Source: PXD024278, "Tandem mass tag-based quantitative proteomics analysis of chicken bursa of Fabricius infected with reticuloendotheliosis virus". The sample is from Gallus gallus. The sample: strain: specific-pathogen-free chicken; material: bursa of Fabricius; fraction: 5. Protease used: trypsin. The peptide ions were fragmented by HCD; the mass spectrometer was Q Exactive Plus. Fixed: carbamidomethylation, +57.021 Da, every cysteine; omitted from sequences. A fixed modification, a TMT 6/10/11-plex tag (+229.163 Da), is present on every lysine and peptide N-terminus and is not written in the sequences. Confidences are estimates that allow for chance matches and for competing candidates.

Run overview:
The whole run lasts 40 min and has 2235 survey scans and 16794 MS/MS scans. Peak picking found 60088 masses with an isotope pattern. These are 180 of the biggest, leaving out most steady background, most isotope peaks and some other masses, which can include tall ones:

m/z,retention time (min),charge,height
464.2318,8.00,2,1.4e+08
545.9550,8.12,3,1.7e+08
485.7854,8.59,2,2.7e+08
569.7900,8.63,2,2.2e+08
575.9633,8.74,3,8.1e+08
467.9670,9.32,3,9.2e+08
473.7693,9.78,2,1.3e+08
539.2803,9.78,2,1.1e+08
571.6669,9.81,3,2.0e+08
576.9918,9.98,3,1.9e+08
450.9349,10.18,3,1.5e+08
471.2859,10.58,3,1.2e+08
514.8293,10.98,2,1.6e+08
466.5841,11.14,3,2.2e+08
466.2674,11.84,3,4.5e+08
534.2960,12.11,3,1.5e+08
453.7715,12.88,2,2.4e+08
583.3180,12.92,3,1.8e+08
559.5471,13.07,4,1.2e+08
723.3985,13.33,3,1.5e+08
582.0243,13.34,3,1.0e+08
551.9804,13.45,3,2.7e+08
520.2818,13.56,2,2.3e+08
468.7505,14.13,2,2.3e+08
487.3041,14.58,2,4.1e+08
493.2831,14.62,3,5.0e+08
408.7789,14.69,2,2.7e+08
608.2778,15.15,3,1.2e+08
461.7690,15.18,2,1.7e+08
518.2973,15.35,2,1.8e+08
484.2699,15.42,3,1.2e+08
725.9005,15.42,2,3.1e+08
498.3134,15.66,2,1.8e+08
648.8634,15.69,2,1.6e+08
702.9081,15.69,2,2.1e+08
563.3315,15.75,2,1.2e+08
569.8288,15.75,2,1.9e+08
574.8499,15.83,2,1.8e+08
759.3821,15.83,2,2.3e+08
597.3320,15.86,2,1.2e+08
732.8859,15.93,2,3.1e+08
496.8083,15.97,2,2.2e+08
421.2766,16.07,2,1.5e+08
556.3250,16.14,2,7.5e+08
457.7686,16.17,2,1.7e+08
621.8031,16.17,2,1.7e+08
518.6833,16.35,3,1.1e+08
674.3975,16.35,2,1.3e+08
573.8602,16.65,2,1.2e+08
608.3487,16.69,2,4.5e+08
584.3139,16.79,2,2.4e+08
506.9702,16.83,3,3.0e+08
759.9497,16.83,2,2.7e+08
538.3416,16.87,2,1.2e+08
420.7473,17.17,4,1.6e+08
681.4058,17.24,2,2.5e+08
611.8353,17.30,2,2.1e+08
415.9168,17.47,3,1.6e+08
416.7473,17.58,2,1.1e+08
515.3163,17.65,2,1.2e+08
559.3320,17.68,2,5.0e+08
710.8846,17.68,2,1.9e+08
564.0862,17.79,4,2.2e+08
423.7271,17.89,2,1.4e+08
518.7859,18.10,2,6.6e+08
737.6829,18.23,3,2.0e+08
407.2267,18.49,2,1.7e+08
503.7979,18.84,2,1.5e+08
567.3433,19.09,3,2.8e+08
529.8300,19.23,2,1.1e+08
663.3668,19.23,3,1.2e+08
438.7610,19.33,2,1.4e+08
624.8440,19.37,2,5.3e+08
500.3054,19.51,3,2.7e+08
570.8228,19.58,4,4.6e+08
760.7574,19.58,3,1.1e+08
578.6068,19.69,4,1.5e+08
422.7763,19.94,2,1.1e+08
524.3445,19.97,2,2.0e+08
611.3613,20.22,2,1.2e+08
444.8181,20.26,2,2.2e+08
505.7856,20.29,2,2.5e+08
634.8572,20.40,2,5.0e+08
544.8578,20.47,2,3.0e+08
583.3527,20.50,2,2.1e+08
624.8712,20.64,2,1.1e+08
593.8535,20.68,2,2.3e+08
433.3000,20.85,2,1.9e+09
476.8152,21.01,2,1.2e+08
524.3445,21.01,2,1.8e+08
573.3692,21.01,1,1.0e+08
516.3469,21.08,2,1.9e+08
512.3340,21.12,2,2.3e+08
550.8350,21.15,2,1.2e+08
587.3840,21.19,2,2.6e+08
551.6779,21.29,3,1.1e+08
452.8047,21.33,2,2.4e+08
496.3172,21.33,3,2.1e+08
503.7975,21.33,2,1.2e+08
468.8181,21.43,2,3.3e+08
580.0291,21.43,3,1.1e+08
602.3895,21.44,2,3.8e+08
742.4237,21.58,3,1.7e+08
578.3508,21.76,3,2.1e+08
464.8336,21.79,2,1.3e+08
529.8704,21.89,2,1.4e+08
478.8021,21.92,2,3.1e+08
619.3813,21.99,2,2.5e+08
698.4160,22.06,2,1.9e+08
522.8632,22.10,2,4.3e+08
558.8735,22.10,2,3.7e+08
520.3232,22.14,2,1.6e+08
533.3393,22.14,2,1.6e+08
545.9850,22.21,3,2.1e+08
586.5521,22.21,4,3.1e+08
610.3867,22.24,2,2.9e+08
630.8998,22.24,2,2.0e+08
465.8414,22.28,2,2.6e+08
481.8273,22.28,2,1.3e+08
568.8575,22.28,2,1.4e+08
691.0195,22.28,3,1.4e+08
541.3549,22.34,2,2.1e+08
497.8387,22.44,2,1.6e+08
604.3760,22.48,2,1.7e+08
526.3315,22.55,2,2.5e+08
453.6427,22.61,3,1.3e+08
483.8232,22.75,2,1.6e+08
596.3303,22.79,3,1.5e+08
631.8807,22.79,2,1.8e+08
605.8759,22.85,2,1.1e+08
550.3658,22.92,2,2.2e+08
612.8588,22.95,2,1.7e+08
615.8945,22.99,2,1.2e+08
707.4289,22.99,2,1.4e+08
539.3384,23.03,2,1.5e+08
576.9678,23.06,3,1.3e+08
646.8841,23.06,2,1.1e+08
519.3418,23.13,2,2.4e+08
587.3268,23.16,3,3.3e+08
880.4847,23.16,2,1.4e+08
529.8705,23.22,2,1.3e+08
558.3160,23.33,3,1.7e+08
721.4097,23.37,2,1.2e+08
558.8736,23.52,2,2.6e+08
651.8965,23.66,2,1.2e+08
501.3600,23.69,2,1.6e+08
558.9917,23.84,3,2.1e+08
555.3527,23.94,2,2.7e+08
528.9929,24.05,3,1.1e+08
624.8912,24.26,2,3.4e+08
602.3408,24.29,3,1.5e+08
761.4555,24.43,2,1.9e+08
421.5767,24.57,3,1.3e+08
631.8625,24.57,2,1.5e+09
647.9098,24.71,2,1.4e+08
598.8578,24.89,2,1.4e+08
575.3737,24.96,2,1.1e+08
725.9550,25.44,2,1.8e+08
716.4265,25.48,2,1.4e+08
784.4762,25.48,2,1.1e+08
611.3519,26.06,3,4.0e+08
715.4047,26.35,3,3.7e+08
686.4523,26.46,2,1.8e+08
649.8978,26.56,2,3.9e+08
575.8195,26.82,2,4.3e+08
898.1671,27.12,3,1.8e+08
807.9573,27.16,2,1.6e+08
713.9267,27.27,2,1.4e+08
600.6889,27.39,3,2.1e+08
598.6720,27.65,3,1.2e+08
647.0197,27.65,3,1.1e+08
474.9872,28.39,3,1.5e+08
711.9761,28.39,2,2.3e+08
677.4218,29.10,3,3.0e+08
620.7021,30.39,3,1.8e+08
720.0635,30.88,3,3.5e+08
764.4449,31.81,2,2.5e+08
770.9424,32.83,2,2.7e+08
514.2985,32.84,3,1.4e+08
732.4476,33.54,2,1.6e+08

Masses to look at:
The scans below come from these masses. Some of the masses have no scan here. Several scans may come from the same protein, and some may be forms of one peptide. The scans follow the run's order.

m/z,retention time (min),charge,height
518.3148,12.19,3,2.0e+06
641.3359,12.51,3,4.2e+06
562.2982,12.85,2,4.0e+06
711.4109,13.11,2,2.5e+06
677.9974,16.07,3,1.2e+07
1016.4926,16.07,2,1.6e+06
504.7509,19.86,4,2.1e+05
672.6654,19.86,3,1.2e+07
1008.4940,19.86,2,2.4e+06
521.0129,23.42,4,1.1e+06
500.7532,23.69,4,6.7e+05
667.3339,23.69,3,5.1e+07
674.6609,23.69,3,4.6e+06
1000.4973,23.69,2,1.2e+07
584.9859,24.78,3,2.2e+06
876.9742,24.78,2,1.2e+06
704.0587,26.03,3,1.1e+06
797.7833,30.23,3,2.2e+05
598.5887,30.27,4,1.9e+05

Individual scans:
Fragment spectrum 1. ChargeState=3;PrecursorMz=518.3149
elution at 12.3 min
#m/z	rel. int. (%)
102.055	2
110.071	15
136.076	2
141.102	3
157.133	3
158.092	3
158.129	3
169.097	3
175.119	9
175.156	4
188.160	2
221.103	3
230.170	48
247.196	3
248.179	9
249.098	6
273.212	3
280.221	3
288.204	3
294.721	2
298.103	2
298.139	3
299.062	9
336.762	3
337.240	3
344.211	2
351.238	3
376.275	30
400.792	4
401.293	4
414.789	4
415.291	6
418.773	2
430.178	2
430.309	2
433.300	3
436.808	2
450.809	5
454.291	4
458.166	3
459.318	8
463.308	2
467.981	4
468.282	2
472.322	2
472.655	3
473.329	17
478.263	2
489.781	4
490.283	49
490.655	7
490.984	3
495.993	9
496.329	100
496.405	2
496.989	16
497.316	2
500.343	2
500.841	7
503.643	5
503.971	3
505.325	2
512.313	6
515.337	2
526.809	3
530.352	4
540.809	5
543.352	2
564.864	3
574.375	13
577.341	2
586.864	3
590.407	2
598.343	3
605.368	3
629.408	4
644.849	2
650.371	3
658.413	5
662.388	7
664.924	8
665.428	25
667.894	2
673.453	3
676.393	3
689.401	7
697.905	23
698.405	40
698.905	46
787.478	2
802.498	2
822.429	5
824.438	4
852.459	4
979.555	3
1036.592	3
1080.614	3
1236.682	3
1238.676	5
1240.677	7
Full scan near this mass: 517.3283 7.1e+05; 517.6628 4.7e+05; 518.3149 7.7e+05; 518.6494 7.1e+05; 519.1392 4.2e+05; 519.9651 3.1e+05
Likeliest peptide: NKYN(+0.98)TPK [confident]
Source protein: Large ribosomal subunit protein uL18 (RPL5, P22451)
Peak annotations: b(4)^2 = 490.283 | whole tag = 230.170 | y(1) = 376.275 | y(2) = 473.329 | y(3) = 574.375 | y(4) = 689.401 | precursor-H2O^3 = 512.313 | b(5)^2 = 540.809 | y(5) = 852.459 | b(4) = 979.555 | y(6)^2 = 605.368 | b(5) = 1080.614 | b(2)^2 = 351.238 | b(1) = 344.211 | imm(Y) = 136.076

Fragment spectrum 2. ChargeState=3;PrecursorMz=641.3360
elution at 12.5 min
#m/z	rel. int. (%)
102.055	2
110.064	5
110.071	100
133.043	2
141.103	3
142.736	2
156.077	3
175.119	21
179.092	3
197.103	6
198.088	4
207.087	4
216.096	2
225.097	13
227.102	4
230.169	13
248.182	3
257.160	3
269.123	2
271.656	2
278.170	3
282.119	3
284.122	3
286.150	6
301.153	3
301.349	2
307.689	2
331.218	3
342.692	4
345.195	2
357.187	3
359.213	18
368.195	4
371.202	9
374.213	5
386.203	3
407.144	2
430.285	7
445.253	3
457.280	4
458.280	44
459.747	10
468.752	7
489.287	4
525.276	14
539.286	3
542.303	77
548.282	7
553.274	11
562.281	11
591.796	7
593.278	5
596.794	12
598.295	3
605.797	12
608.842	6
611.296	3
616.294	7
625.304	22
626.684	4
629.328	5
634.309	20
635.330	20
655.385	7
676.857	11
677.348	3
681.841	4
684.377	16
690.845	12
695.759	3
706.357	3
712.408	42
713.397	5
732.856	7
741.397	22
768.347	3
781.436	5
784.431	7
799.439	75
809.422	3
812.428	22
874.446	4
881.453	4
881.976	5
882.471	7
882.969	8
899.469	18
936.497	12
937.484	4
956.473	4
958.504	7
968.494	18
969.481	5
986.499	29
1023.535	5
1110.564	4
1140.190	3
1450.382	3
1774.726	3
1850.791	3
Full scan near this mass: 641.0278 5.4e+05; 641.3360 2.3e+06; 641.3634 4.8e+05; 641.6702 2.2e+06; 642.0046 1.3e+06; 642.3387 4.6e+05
Likeliest peptide: EVPEGASSHSGIPAAQR [confident]
Source protein: C2 domain-containing protein 5 (C2CD5, A0A8V0YW71)
Peak annotations: imm(H) = 110.071 | y(5) = 542.303 | y(8) = 799.439 | b(2) = 458.280 | y(7) = 712.408 | b(8) = 986.499 | b(6) = 812.428 | b(11)-H2O^2 = 625.304 | b(5) = 741.397 | y(1) = 175.119 | precursor-H2O^3 = 635.330 | b(11)^2 = 634.309 | b(8)-H2O = 968.494 | b(7) = 899.469 | b(1) = 359.213 | b(4) = 684.377 | y(5)-NH3 = 525.276 | int. SH = 225.097 | whole tag = 230.169 | y(9) = 936.497 | b(12)^2 = 690.845 | b(10)^2 = 605.797 | b(10)-H2O^2 = 596.794 | b(9)^2 = 562.281 | b(9)-H2O^2 = 553.274 | y(9)-H2O^2 = 459.747 | y(6) = 655.385 | a(2) = 430.285 | y(15)^2 = 732.856 | y(9)^2 = 468.752 | a(8) = 958.504 | y(2)-NH3 = 286.150 | int. SH-CO = 197.103 | y(3) = 374.213 | y(8)-H2O = 781.436 | a(5) = 713.397 | y(10) = 1023.535 | int. SH-H2O = 207.087 | b(16)^2 = 874.446 | b(7)-H2O = 881.453 | y(11) = 1110.564 | int. GAS-H2O = 198.088 | int. PE = 227.102 | int. PAAQ = 368.195 | b(12)-H2O^2 = 681.841 | a(1) = 331.218 | y(13)-NH3^2 = 611.296 | y(4) = 445.253 | y(3)-NH3 = 357.187 | int. HSG = 282.119 | int. PEG = 284.122 | int. GAS = 216.096 | imm(E) = 102.055 | y(5)^2 = 271.656

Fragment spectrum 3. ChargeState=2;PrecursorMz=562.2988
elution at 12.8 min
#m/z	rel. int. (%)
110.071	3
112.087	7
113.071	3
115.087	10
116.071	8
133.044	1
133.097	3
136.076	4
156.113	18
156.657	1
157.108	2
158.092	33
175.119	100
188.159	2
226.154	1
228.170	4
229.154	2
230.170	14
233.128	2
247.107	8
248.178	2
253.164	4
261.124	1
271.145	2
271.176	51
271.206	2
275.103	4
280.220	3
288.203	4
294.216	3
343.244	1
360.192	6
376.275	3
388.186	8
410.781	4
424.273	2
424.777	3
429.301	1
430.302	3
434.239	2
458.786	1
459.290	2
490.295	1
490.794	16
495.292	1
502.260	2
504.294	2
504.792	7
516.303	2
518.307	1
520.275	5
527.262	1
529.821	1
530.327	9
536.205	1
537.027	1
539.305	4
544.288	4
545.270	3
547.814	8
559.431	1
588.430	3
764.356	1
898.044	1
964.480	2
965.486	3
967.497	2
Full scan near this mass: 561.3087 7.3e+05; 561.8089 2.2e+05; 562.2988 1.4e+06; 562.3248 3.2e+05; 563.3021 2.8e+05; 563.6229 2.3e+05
Likeliest peptide: not identified

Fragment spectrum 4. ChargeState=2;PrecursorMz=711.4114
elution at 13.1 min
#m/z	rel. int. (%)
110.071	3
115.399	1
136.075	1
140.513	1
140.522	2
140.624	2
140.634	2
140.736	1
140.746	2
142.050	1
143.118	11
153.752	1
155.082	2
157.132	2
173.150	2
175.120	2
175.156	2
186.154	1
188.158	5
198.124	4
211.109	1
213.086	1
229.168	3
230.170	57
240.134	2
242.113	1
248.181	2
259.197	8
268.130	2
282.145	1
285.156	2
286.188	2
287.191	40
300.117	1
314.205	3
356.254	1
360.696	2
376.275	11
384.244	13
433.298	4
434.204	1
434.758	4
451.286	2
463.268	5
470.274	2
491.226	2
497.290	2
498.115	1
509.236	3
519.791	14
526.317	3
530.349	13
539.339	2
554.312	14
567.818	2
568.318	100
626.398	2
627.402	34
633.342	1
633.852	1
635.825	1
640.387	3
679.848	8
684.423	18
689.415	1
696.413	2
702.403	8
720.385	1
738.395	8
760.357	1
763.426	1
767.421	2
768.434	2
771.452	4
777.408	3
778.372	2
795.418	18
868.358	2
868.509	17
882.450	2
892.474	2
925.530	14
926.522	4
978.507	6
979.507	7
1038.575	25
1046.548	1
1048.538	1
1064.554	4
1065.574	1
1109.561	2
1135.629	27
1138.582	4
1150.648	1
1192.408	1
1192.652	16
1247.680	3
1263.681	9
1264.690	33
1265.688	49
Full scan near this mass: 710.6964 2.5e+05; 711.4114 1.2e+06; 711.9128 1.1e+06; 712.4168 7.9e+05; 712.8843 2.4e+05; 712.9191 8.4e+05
Likeliest peptide: unidentified

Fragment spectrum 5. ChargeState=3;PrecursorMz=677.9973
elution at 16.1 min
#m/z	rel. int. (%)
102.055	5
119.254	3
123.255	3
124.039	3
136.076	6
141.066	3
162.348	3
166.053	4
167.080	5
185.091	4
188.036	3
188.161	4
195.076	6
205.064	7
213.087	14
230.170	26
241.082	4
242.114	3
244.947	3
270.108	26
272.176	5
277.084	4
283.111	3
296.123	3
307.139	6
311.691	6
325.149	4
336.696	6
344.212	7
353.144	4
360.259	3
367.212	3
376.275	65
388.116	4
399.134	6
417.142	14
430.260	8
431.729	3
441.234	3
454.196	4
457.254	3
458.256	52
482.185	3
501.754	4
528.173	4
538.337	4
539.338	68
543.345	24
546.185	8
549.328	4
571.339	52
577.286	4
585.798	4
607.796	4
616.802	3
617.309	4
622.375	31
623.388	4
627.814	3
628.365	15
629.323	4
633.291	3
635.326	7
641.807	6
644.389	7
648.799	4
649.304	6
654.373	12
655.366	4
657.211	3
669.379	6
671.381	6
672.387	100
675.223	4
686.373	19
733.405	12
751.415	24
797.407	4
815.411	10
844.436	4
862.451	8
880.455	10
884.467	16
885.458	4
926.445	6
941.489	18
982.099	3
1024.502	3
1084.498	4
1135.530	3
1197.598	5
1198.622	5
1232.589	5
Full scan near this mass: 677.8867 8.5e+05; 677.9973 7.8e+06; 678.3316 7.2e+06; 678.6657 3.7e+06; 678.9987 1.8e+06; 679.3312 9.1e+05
Likeliest peptide: NNITPDGM(+15.99)EEM(+15.99)YK [confident]
Source protein: Large ribosomal subunit protein uL18 (RPL5, P22451)
Peak annotations: b(4) = 672.387 | y(2) = 539.338 | y(1) = 376.275 | b(3) = 571.339 | b(2) = 458.256 | y(3)-CH4SO = 622.375 | whole tag = 230.170 | int. PDG = 270.108 | y(4)-CH4SO = 751.415 | a(3) = 543.345 | y(3) = 686.373 | b(7) = 941.489 | b(6) = 884.467 | int. PD = 213.087 | int. PDGM(+15.99) = 417.142 | b(4)-H2O = 654.373 | y(4) = 815.411 | y(5)-CH4SO = 880.455 | int. PDGM(+15.99)E = 546.185 | a(2) = 430.260 | int. GM(+15.99) = 205.064 | a(4) = 644.389 | b(1) = 344.212 | imm(Y) = 136.076 | y(5)-H2O = 926.445 | imm(E) = 102.055 | y(4)-H2O = 797.407 | int. PD-CO = 185.091 | b(4)-NH3 = 655.366 | int. M(+15.99)E = 277.084

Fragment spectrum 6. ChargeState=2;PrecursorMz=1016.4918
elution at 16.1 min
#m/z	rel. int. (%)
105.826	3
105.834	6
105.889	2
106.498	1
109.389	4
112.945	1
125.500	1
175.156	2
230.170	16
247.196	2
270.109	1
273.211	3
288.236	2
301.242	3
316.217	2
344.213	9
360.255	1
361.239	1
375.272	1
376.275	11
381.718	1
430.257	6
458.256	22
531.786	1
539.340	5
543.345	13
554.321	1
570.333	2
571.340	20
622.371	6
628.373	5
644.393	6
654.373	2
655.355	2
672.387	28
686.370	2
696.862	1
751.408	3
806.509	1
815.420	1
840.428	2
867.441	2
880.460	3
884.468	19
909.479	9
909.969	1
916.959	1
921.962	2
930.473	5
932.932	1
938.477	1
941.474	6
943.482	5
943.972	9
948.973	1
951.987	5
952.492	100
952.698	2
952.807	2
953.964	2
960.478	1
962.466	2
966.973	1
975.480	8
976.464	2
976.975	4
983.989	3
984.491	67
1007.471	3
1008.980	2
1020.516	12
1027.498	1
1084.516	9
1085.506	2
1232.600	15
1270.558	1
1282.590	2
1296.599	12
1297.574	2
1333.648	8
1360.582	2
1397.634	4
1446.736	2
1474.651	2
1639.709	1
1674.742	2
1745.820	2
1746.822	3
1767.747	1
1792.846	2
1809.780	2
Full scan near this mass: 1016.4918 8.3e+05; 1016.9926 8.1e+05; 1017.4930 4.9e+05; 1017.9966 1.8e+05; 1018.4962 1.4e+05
The same neutral mass as scan 5, at another charge and at about the same time. Recurring here: scan 5's b(2), b(3), b(4), b(6), y(1), y(2), y(3) and y(4).
Likeliest peptide: NNITPDGM(+15.99)EEM(+15.99)YK [confident]
Source protein: Large ribosomal subunit protein uL18 (RPL5, P22451)
Peak annotations: precursor-CH4SO^2 = 984.491 | b(4) = 672.387 | b(2) = 458.256 | b(3) = 571.340 | b(6) = 884.468 | whole tag = 230.170 | a(3) = 543.345 | y(9)-CH4SO = 1296.599 | y(1) = 376.275 | y(7)-CH4SO = 1084.516 | b(1) = 344.213 | a(2) = 430.257 | y(3)-CH4SO = 622.371 | a(4) = 644.393 | y(2) = 539.340 | y(5)-CH4SO = 880.460 | a(1) = 316.217 | y(3) = 686.370 | b(6)-NH3 = 867.441 | b(4)-H2O = 654.373 | b(4)-NH3 = 655.355 | y(6)-CH4SO = 1027.498 | y(4) = 815.420 | int. PDG = 270.109

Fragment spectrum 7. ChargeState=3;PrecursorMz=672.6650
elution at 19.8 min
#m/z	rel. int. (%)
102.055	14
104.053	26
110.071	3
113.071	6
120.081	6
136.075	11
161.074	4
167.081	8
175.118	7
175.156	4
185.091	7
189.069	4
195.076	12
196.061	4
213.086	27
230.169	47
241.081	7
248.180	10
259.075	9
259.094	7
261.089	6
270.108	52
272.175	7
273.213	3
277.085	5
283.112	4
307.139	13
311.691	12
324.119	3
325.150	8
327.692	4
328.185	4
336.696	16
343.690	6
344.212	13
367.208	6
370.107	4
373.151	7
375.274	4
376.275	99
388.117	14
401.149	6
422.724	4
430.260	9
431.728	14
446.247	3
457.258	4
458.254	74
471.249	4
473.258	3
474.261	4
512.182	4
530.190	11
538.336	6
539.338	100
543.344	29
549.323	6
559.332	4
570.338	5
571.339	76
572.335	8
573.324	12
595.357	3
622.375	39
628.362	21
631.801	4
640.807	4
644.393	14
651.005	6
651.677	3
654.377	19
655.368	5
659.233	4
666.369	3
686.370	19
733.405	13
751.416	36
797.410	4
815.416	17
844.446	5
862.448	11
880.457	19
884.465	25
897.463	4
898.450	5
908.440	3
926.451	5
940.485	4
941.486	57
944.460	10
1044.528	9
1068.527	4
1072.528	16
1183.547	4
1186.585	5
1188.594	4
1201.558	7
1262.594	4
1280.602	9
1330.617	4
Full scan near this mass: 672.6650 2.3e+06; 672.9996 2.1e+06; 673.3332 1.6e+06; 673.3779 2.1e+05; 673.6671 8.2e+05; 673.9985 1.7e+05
Relative to scan 6, this peptide measures about 16.00 Da lighter. Shared peaks include scan 6's b(1), b(2), b(3), b(6), y(1), y(2), y(3) and y(4).
Likeliest peptide: NNITPDGMEEM(+15.99)YK [confident]
Source protein: Large ribosomal subunit protein uL18 (RPL5, P22451)
Peak annotations: y(2) = 539.338 | y(1) = 376.275 | b(3) = 571.339 | b(2) = 458.254 | b(7) = 941.486 | int. PDG = 270.108 | whole tag = 230.169 | y(3)-CH4SO = 622.375 | y(4)-CH4SO = 751.416 | a(3) = 543.344 | int. PD = 213.086 | imm(M) = 104.053 | b(6) = 884.465 | b(4)-H2O = 654.377 | y(5)-CH4SO = 880.457 | y(3) = 686.370 | y(4) = 815.416 | b(8) = 1072.528 | imm(E) = 102.055 | b(1) = 344.212 | y(3)-CH4SO^2 = 311.691 | imm(Y) = 136.075 | int. PDGME = 530.190 | y(5) = 944.460 | a(8) = 1044.528 | a(2) = 430.260 | y(9)-CH4SO = 1280.602 | int. EM(+15.99)-H2O = 259.075 | int. PD-CO = 185.091 | int. EE-H2O = 241.081 | b(9) = 1201.558 | int. EE = 259.094 | int. ME = 261.089 | y(3)^2 = 343.690 | int. PDGM = 401.149 | int. EM(+15.99) = 277.085 | y(5)-H2O = 926.451 | y(4)-H2O = 797.410 | b(9)-H2O = 1183.547 | y(7)-CH4SO = 1068.527 | int. GM = 189.069 | int. PDGMEE = 659.233 | b(10) = 1330.617 | int. GM-CO = 161.074

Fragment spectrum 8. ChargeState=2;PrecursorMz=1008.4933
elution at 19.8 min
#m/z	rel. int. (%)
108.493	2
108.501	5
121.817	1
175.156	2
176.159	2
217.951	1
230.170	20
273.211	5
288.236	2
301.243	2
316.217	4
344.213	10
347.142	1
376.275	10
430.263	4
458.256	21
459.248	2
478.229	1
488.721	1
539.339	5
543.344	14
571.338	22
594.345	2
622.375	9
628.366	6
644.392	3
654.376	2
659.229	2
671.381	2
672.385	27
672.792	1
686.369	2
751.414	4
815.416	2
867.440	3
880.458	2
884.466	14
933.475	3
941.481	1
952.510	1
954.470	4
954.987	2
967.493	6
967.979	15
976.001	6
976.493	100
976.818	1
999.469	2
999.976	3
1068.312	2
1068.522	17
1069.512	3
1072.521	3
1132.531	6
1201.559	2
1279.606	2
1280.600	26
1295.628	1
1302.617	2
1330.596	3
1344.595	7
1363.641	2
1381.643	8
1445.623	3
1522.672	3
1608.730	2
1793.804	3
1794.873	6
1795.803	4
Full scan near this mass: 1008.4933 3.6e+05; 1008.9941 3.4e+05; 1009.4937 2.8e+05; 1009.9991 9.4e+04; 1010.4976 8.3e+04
Same neutral mass as scan 7, at another charge and at about the same time. Shared peaks include scan 7's b(7), b(8), b(9), b(10), y(1), y(2), y(3) and y(4).
Likeliest peptide: NNITPDGMEEM(+15.99)YK [confident]
Source protein: Large ribosomal subunit protein uL18 (RPL5, P22451)
Peak annotations: precursor-CH4SO^2 = 976.493 | b(4) = 672.385 | y(9)-CH4SO = 1280.600 | b(3) = 571.338 | b(2) = 458.256 | whole tag = 230.170 | y(7)-CH4SO = 1068.522 | b(6) = 884.466 | a(3) = 543.344 | y(1) = 376.275 | b(1) = 344.213 | y(3)-CH4SO = 622.375 | y(10)-CH4SO = 1381.643 | y(9) = 1344.595 | y(7) = 1132.531 | y(2) = 539.339 | a(2) = 430.263 | y(4)-CH4SO = 751.414 | a(1) = 316.217 | a(4) = 644.392 | precursor-NH3^2 = 999.976 | b(10) = 1330.596 | y(10) = 1445.623 | b(8) = 1072.521 | b(6)-NH3 = 867.440 | y(5)-CH4SO = 880.458 | b(4)-H2O = 654.376 | precursor-H2O^2 = 999.469 | int. PDGMEE = 659.229 | b(9) = 1201.559 | y(3) = 686.369 | y(4) = 815.416 | a(10) = 1302.617 | b(7) = 941.481 | y(9)^2 = 672.792

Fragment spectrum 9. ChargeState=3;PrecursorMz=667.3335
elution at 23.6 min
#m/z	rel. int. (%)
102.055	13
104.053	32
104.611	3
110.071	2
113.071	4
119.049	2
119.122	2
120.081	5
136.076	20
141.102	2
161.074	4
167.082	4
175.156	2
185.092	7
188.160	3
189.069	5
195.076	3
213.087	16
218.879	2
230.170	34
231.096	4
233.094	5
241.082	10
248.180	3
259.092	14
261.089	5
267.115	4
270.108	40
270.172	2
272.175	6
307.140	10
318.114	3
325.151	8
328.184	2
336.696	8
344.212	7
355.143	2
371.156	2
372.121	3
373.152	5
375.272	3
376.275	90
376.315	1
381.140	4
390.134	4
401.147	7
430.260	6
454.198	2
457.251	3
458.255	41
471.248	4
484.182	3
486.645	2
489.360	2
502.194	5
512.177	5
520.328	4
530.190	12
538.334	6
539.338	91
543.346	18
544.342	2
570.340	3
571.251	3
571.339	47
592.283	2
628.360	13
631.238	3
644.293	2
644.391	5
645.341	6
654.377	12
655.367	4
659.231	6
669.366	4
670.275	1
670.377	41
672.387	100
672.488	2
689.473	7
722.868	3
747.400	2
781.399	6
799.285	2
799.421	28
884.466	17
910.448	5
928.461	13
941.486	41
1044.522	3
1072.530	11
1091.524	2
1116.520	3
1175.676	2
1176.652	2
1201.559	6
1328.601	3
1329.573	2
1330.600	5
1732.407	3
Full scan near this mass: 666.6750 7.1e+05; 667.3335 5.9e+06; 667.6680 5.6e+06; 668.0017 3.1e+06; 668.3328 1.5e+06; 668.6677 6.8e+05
Compared with scan 8, this peptide measures about 15.99 Da lighter. Recurring here: scan 8's b(4), b(6), b(7), b(8), b(9), b(10), y(1) and y(2). Shifted by that mass: scan 8's y(3) to 670.377, y(4) to 799.421, y(7) to 1116.520, y(9) to 1328.601.
Likeliest peptide: NNITPDGMEEMYK [confident]
Source protein: Large ribosomal subunit protein uL18 (RPL5, P22451)
Peak annotations: b(4) = 672.387 | y(2) = 539.338 | y(1) = 376.275 | b(3) = 571.339 | b(7) = 941.486 | b(2) = 458.255 | y(3) = 670.377 | int. PDG = 270.108 | whole tag = 230.170 | imm(M) = 104.053 | y(4) = 799.421 | imm(Y) = 136.076 | a(3) = 543.346 | b(6) = 884.466 | int. PD = 213.087 | int. EE = 259.092 | y(5) = 928.461 | imm(E) = 102.055 | b(4)-H2O = 654.377 | int. PDGME = 530.190 | b(8) = 1072.530 | int. EE-H2O = 241.082 | b(1) = 344.212 | int. PD-CO = 185.092 | int. PDGM = 401.147 | int. PDGMEE = 659.231 | a(2) = 430.260 | b(9) = 1201.559 | int. ME = 261.089 | y(5)-H2O = 910.448 | int. GM = 189.069 | a(4) = 644.391 | b(10) = 1330.600 | int. ME-CO = 233.094 | int. MEE = 390.134 | int. EE-CO = 231.096 | int. GM-CO = 161.074 | y(9) = 1328.601 | y(7) = 1116.520 | int. MEE-H2O = 372.121 | y(2)^2 = 270.172 | int. TPDG = 371.156

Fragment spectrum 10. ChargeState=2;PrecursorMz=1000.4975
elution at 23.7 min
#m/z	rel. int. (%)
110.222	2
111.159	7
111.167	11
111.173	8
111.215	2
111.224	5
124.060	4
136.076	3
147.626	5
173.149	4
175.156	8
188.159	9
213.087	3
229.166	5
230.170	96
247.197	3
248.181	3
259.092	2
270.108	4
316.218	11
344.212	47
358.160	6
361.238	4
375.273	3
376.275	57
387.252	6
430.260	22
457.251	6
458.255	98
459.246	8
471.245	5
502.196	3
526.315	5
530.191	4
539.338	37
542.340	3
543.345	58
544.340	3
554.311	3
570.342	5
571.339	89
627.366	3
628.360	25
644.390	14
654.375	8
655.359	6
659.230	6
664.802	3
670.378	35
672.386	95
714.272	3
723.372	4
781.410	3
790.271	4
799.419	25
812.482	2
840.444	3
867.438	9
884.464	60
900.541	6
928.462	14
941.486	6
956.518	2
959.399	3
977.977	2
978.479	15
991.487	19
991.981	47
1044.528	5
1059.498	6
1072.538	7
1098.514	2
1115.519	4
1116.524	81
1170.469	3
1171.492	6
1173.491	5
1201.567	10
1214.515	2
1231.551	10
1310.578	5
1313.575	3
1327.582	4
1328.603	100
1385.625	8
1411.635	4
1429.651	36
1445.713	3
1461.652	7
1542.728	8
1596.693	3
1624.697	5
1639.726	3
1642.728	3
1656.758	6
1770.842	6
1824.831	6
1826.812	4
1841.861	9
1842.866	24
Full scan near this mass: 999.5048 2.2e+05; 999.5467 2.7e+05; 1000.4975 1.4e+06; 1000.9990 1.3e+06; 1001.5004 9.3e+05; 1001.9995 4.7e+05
Same neutral mass as scan 9, at another charge and at about the same time. Recurring here: scan 9's b(9), y(1), y(2), y(3), y(4), y(5), y(7) and y(9).
Likeliest peptide: NNITPDGMEEMYK [confident]
Source protein: Large ribosomal subunit protein uL18 (RPL5, P22451)
Peak annotations: y(9) = 1328.603 | b(2) = 458.255 | whole tag = 230.170 | b(4) = 672.386 | b(3) = 571.339 | y(7) = 1116.524 | b(6) = 884.464 | a(3) = 543.345 | y(1) = 376.275 | precursor-NH3^2 = 991.981 | b(1) = 344.212 | y(2) = 539.338 | y(10) = 1429.651 | y(3) = 670.378 | y(4) = 799.419 | a(2) = 430.260 | precursor-H2O^2 = 991.487 | a(4) = 644.390 | y(5) = 928.462 | a(1) = 316.218 | b(9) = 1201.567 | y(8) = 1231.551 | b(6)-NH3 = 867.438 | y(11) = 1542.728 | b(4)-H2O = 654.375 | b(11) = 1461.652 | b(4)-NH3 = 655.359 | b(7) = 941.486 | int. PDGMEE = 659.230 | y(6) = 1059.498 | int. PDGME = 530.191 | y(10)-H2O = 1411.635 | int. PDG = 270.108 | b(3)-NH3 = 554.311 | y(4)-H2O = 781.410 | int. PD = 213.087 | b(10)-NH3 = 1313.575 | imm(Y) = 136.076 | y(9)^2 = 664.802 | y(7)-H2O = 1098.514 | int. EE = 259.092 | y(8)-NH3 = 1214.515

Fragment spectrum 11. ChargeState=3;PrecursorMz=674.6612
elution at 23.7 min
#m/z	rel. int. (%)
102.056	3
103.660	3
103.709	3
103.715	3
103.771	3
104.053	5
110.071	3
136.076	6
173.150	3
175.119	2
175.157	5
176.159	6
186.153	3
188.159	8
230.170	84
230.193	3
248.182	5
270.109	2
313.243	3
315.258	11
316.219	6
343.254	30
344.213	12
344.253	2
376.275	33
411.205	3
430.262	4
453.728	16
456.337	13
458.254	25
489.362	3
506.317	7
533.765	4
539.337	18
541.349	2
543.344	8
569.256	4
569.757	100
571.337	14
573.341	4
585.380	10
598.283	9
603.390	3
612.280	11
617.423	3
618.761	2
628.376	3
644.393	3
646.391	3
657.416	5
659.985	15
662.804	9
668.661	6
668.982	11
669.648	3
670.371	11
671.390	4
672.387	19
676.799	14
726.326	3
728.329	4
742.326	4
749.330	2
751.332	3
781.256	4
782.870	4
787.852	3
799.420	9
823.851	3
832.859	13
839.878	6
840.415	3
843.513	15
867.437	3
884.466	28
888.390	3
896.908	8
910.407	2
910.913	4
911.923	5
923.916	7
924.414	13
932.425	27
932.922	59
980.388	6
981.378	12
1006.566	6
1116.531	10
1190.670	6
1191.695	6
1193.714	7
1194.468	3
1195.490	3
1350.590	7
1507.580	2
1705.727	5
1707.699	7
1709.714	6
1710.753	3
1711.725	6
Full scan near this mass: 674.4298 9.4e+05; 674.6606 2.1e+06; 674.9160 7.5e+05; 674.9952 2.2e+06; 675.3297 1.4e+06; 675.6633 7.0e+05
Compared with scan 10, the neutral mass is about 21.98 Da heavier. The peaks in common include that scan's b(2), b(3), b(4), y(1), y(2), y(3), y(4) and y(7). Shifted by that mass: scan 10's y(9) to 1350.590.
Likeliest peptide: NNITPDGMEEMYK with a sodium ion in place of a proton (+21.982 Da); the site is not settled [probable]
Source protein: Large ribosomal subunit protein uL18 (RPL5, P22451)
Peak annotations: whole tag = 230.170 | y(1) = 376.275 | b(2) = 458.254 | b(4) = 672.387 | y(2) = 539.337 | b(3) = 571.337 | b(1) = 344.213 | precursor-NH3^3 = 668.982 | y(3) = 670.371 | y(7) = 1116.531 | y(4) = 799.420 | a(3) = 543.344 | y(9) = 1350.590 | y(12)^2 = 839.878 | imm(Y) = 136.076 | a(1) = 316.219 | precursor-H2O^3 = 668.661 | imm(M) = 104.053 | a(2) = 430.262 | y(11)^2 = 782.870 | imm(E) = 102.056 | a(4) = 644.393 | y(10)^2 = 726.326 | y(8)-NH3^2 = 618.761

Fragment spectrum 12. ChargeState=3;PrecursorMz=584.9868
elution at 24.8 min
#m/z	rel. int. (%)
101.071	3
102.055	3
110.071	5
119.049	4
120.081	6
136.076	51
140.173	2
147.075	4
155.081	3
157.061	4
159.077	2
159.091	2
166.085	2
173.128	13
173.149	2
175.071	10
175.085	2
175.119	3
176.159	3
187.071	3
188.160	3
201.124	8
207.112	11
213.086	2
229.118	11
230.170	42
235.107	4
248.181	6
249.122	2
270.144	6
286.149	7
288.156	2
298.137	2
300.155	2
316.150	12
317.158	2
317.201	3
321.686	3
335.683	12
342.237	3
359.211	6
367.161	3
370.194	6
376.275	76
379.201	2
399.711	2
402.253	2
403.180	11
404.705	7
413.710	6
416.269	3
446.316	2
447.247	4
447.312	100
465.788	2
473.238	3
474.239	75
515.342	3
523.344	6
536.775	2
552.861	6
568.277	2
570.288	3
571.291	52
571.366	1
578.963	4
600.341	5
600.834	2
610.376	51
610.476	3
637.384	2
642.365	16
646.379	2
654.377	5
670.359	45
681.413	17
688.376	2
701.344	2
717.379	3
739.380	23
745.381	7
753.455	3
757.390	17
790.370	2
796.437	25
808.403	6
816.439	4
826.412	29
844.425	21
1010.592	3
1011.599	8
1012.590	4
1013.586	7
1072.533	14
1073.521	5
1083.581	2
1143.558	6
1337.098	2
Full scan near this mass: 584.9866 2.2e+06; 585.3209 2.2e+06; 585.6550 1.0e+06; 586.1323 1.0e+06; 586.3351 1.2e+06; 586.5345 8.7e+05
Likeliest peptide: EDPVSSLDAYAK [confident]
Source protein: carnitine O-palmitoyltransferase (CPT1A, Q6B842)
Peak annotations: y(2) = 447.312 | y(1) = 376.275 | b(2) = 474.239 | b(3) = 571.291 | imm(Y) = 136.076 | y(3) = 610.376 | b(4) = 670.359 | whole tag = 230.170 | b(6)-H2O = 826.412 | y(5) = 796.437 | b(5)-H2O = 739.380 | b(6) = 844.425 | b(5) = 757.390 | y(4) = 681.413 | a(4) = 642.365 | b(8) = 1072.533 | int. SL-CO = 173.128 | int. SLD = 316.150 | int. AY-CO = 207.112 | int. LD = 229.118 | int. SSLD = 403.180 | int. SS = 175.071 | int. SL = 201.124 | int. SSL-H2O = 270.144 | b(1) = 359.211 | int. SS-H2O = 157.061 | int. AY = 235.107 | int. SS-CO = 147.075 | int. DA = 187.071 | imm(E) = 102.055 | int. SSL = 288.156 | int. LDA = 300.155 | y(8) = 1083.581 | int. DP = 213.086 | int. SLD-H2O = 298.137 | int. DA-CO = 159.077

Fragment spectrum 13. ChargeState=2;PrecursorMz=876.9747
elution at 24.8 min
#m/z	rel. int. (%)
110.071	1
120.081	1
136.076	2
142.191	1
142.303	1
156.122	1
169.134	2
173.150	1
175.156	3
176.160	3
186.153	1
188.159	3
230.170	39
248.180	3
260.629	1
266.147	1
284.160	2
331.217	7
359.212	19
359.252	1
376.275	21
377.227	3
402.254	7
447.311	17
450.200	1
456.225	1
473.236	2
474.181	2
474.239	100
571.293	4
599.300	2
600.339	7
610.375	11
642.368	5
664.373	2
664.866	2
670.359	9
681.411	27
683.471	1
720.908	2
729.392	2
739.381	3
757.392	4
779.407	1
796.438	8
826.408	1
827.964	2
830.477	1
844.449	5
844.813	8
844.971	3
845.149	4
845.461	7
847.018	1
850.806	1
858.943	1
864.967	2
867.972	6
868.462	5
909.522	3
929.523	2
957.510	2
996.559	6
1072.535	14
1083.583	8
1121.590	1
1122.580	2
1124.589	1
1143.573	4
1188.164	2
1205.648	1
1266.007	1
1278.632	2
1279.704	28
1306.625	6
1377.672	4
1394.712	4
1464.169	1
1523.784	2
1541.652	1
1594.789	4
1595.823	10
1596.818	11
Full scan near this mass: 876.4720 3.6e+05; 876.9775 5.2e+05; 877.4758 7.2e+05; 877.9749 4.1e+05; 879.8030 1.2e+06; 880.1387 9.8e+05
Same neutral mass as scan 12, at another charge and at about the same time. The peaks in common include scan 12's b(5), b(8), y(1), y(2), y(3), y(4), y(5) and y(8).
Likeliest peptide: EDPVSSLDAYAK [confident]
Source protein: carnitine O-palmitoyltransferase (CPT1A, Q6B842)
Peak annotations: b(2) = 474.239 | whole tag = 230.170 | y(10) = 1279.704 | y(4) = 681.411 | y(1) = 376.275 | b(1) = 359.212 | y(2) = 447.311 | b(8) = 1072.535 | y(3) = 610.375 | b(4) = 670.359 | y(5) = 796.438 | y(8) = 1083.583 | a(1) = 331.217 | y(7) = 996.559 | precursor-H2O^2 = 867.972 | b(10) = 1306.625 | precursor-NH3^2 = 868.462 | a(4) = 642.368 | b(9) = 1143.573 | b(3) = 571.293 | b(5) = 757.392 | b(11) = 1377.672 | y(6) = 909.522 | b(5)-H2O = 739.381 | int. PVSSLD = 599.300 | imm(Y) = 136.076 | b(7) = 957.510 | a(10) = 1278.632 | int. PVS = 284.160 | a(5) = 729.392 | b(2)-H2O = 456.225 | y(1)-NH3 = 359.252 | b(6)-H2O = 826.408 | y(5)-NH3 = 779.407 | int. PVS-H2O = 266.147

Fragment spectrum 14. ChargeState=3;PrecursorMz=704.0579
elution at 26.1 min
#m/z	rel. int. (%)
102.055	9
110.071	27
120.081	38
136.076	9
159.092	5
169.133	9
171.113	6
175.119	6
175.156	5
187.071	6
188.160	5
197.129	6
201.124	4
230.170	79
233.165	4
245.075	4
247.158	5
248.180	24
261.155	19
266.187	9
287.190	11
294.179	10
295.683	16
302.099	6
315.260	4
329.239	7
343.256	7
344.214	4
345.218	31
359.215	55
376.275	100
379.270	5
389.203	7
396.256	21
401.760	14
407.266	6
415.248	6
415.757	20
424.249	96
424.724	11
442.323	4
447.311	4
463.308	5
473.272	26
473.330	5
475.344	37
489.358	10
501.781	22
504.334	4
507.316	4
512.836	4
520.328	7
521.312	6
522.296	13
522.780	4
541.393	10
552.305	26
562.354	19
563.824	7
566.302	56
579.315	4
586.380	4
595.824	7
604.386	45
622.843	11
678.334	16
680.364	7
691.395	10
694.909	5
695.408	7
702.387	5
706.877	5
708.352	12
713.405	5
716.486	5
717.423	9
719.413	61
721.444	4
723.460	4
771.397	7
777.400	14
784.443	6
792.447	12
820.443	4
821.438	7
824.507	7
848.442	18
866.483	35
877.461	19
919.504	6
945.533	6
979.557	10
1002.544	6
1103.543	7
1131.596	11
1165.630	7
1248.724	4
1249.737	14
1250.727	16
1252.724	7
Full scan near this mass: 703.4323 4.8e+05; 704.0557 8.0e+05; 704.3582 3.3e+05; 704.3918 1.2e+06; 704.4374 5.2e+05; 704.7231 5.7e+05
Likeliest peptide: GHPPVIDGELFN(+0.98)EVK [confident]
Source protein: Nuclear migration protein nudC (NUDC, Q5ZIN1)
Peak annotations: y(1) = 376.275 | b(2) = 424.249 | whole tag = 230.170 | y(4) = 719.413 | b(9)^2 = 566.302 | b(5)^2 = 359.215 | y(3) = 604.386 | imm(F) = 120.081 | y(2) = 475.344 | y(5) = 866.483 | imm(H) = 110.071 | b(7)^2 = 473.272 | b(8)^2 = 501.781 | a(2) = 396.256 | b(6)^2 = 415.757 | b(3)^2 = 261.155 | b(10)^2 = 622.843 | b(9) = 1131.596 | b(1) = 287.190 | y(3)-NH3^2 = 294.179 | y(6) = 979.557 | imm(E) = 102.055 | b(5) = 717.423 | int. PV-CO = 169.133 | y(8) = 1165.630 | int. PPVI = 407.266 | int. PV = 197.129 | int. DGE = 302.099 | b(7) = 945.533 | int. GE = 187.071 | y(4)-NH3 = 702.387 | y(3)-H2O = 586.380 | int. PPVIDG = 579.315 | int. N(+0.98)E = 245.075

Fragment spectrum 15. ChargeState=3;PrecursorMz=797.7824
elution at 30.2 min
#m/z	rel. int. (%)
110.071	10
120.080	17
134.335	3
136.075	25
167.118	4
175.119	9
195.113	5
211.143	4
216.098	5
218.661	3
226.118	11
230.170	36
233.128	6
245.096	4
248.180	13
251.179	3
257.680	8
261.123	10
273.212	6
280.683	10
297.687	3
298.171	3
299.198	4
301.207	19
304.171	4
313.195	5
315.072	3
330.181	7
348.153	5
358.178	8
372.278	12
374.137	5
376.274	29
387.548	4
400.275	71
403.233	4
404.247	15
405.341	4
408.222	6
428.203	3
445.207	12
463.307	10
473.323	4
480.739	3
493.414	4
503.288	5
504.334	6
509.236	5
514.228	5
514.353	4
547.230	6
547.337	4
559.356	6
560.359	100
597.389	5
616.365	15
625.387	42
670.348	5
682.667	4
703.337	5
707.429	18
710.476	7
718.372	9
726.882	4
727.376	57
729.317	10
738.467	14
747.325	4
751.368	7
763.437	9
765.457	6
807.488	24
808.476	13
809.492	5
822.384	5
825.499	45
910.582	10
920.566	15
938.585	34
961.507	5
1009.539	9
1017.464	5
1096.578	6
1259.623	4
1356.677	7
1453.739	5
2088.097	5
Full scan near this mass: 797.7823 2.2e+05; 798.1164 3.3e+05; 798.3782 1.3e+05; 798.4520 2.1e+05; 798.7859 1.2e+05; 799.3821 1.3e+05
Likeliest peptide: AVPQISLPPYSSNTFPSK [confident]
Source protein: Lymphocyte cytosolic protein 2 (LCP2, A0A8V0YA21)
Peak annotations: y(3) = 560.359 | b(2) = 400.275 | y(11)^2 = 727.376 | b(6) = 825.499 | b(4) = 625.387 | whole tag = 230.170 | b(7) = 938.585 | y(1) = 376.274 | imm(Y) = 136.075 | b(6)-H2O = 807.488 | b(1) = 301.207 | y(4) = 707.429 | imm(F) = 120.080 | b(7)-H2O = 920.566 | b(5) = 738.467 | y(5) = 808.476 | a(2) = 372.278 | int. PPYS = 445.207 | int. PQ = 226.118 | y(2) = 463.307 | y(3)^2 = 280.683 | int. PY = 261.123 | y(11)-H2O^2 = 718.372 | y(7) = 1009.539 | int. PPY = 358.178 | y(10) = 1356.677 | a(5) = 710.476 | y(8) = 1096.578 | int. PY-CO = 233.128 | a(1) = 273.212 | y(11) = 1453.739 | a(4) = 597.389 | int. PYS = 348.153 | int. NT = 216.098 | int. PP = 195.113 | int. LP = 211.143 | int. PP-CO = 167.118

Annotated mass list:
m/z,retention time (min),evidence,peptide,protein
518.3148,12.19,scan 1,NKYN(+0.98)TPK,RPL5
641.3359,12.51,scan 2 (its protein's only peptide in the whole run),EVPEGASSHSGIPAAQR,C2CD5 (rests on one peptide)
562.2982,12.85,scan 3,unknown,-
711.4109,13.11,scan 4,unknown,-
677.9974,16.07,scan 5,NNITPDGM(+15.99)EEM(+15.99)YK,RPL5
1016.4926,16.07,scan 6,NNITPDGM(+15.99)EEM(+15.99)YK,RPL5
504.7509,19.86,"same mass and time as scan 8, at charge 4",NNITPDGMEEM(+15.99)YK,RPL5
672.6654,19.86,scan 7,NNITPDGMEEM(+15.99)YK,RPL5
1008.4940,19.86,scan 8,NNITPDGMEEM(+15.99)YK,RPL5
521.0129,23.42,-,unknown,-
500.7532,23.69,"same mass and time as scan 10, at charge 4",NNITPDGMEEMYK,RPL5
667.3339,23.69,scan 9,NNITPDGMEEMYK,RPL5
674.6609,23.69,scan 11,"NNITPDGMEEMYK and a sodium ion in place of a proton (+21.982 Da), position not fixed by the fragments",RPL5
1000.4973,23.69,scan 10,NNITPDGMEEMYK,RPL5
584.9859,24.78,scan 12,EDPVSSLDAYAK,CPT1A
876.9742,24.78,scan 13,EDPVSSLDAYAK,CPT1A
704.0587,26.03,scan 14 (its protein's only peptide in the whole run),GHPPVIDGELFN(+0.98)EVK,NUDC (rests on one peptide)
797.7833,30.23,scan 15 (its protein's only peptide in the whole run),AVPQISLPPYSSNTFPSK,LCP2 (rests on one peptide)
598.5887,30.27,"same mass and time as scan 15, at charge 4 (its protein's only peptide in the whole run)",AVPQISLPPYSSNTFPSK,LCP2 (rests on one peptide)

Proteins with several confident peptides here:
- Scans 1, 5, 6, 7, 8, 9, 10 and 11: 2 peptides of Large ribosomal subunit protein uL18 (RPL5, P22451). These scans cover residues 42-48 and 229-241 of its 297 residues.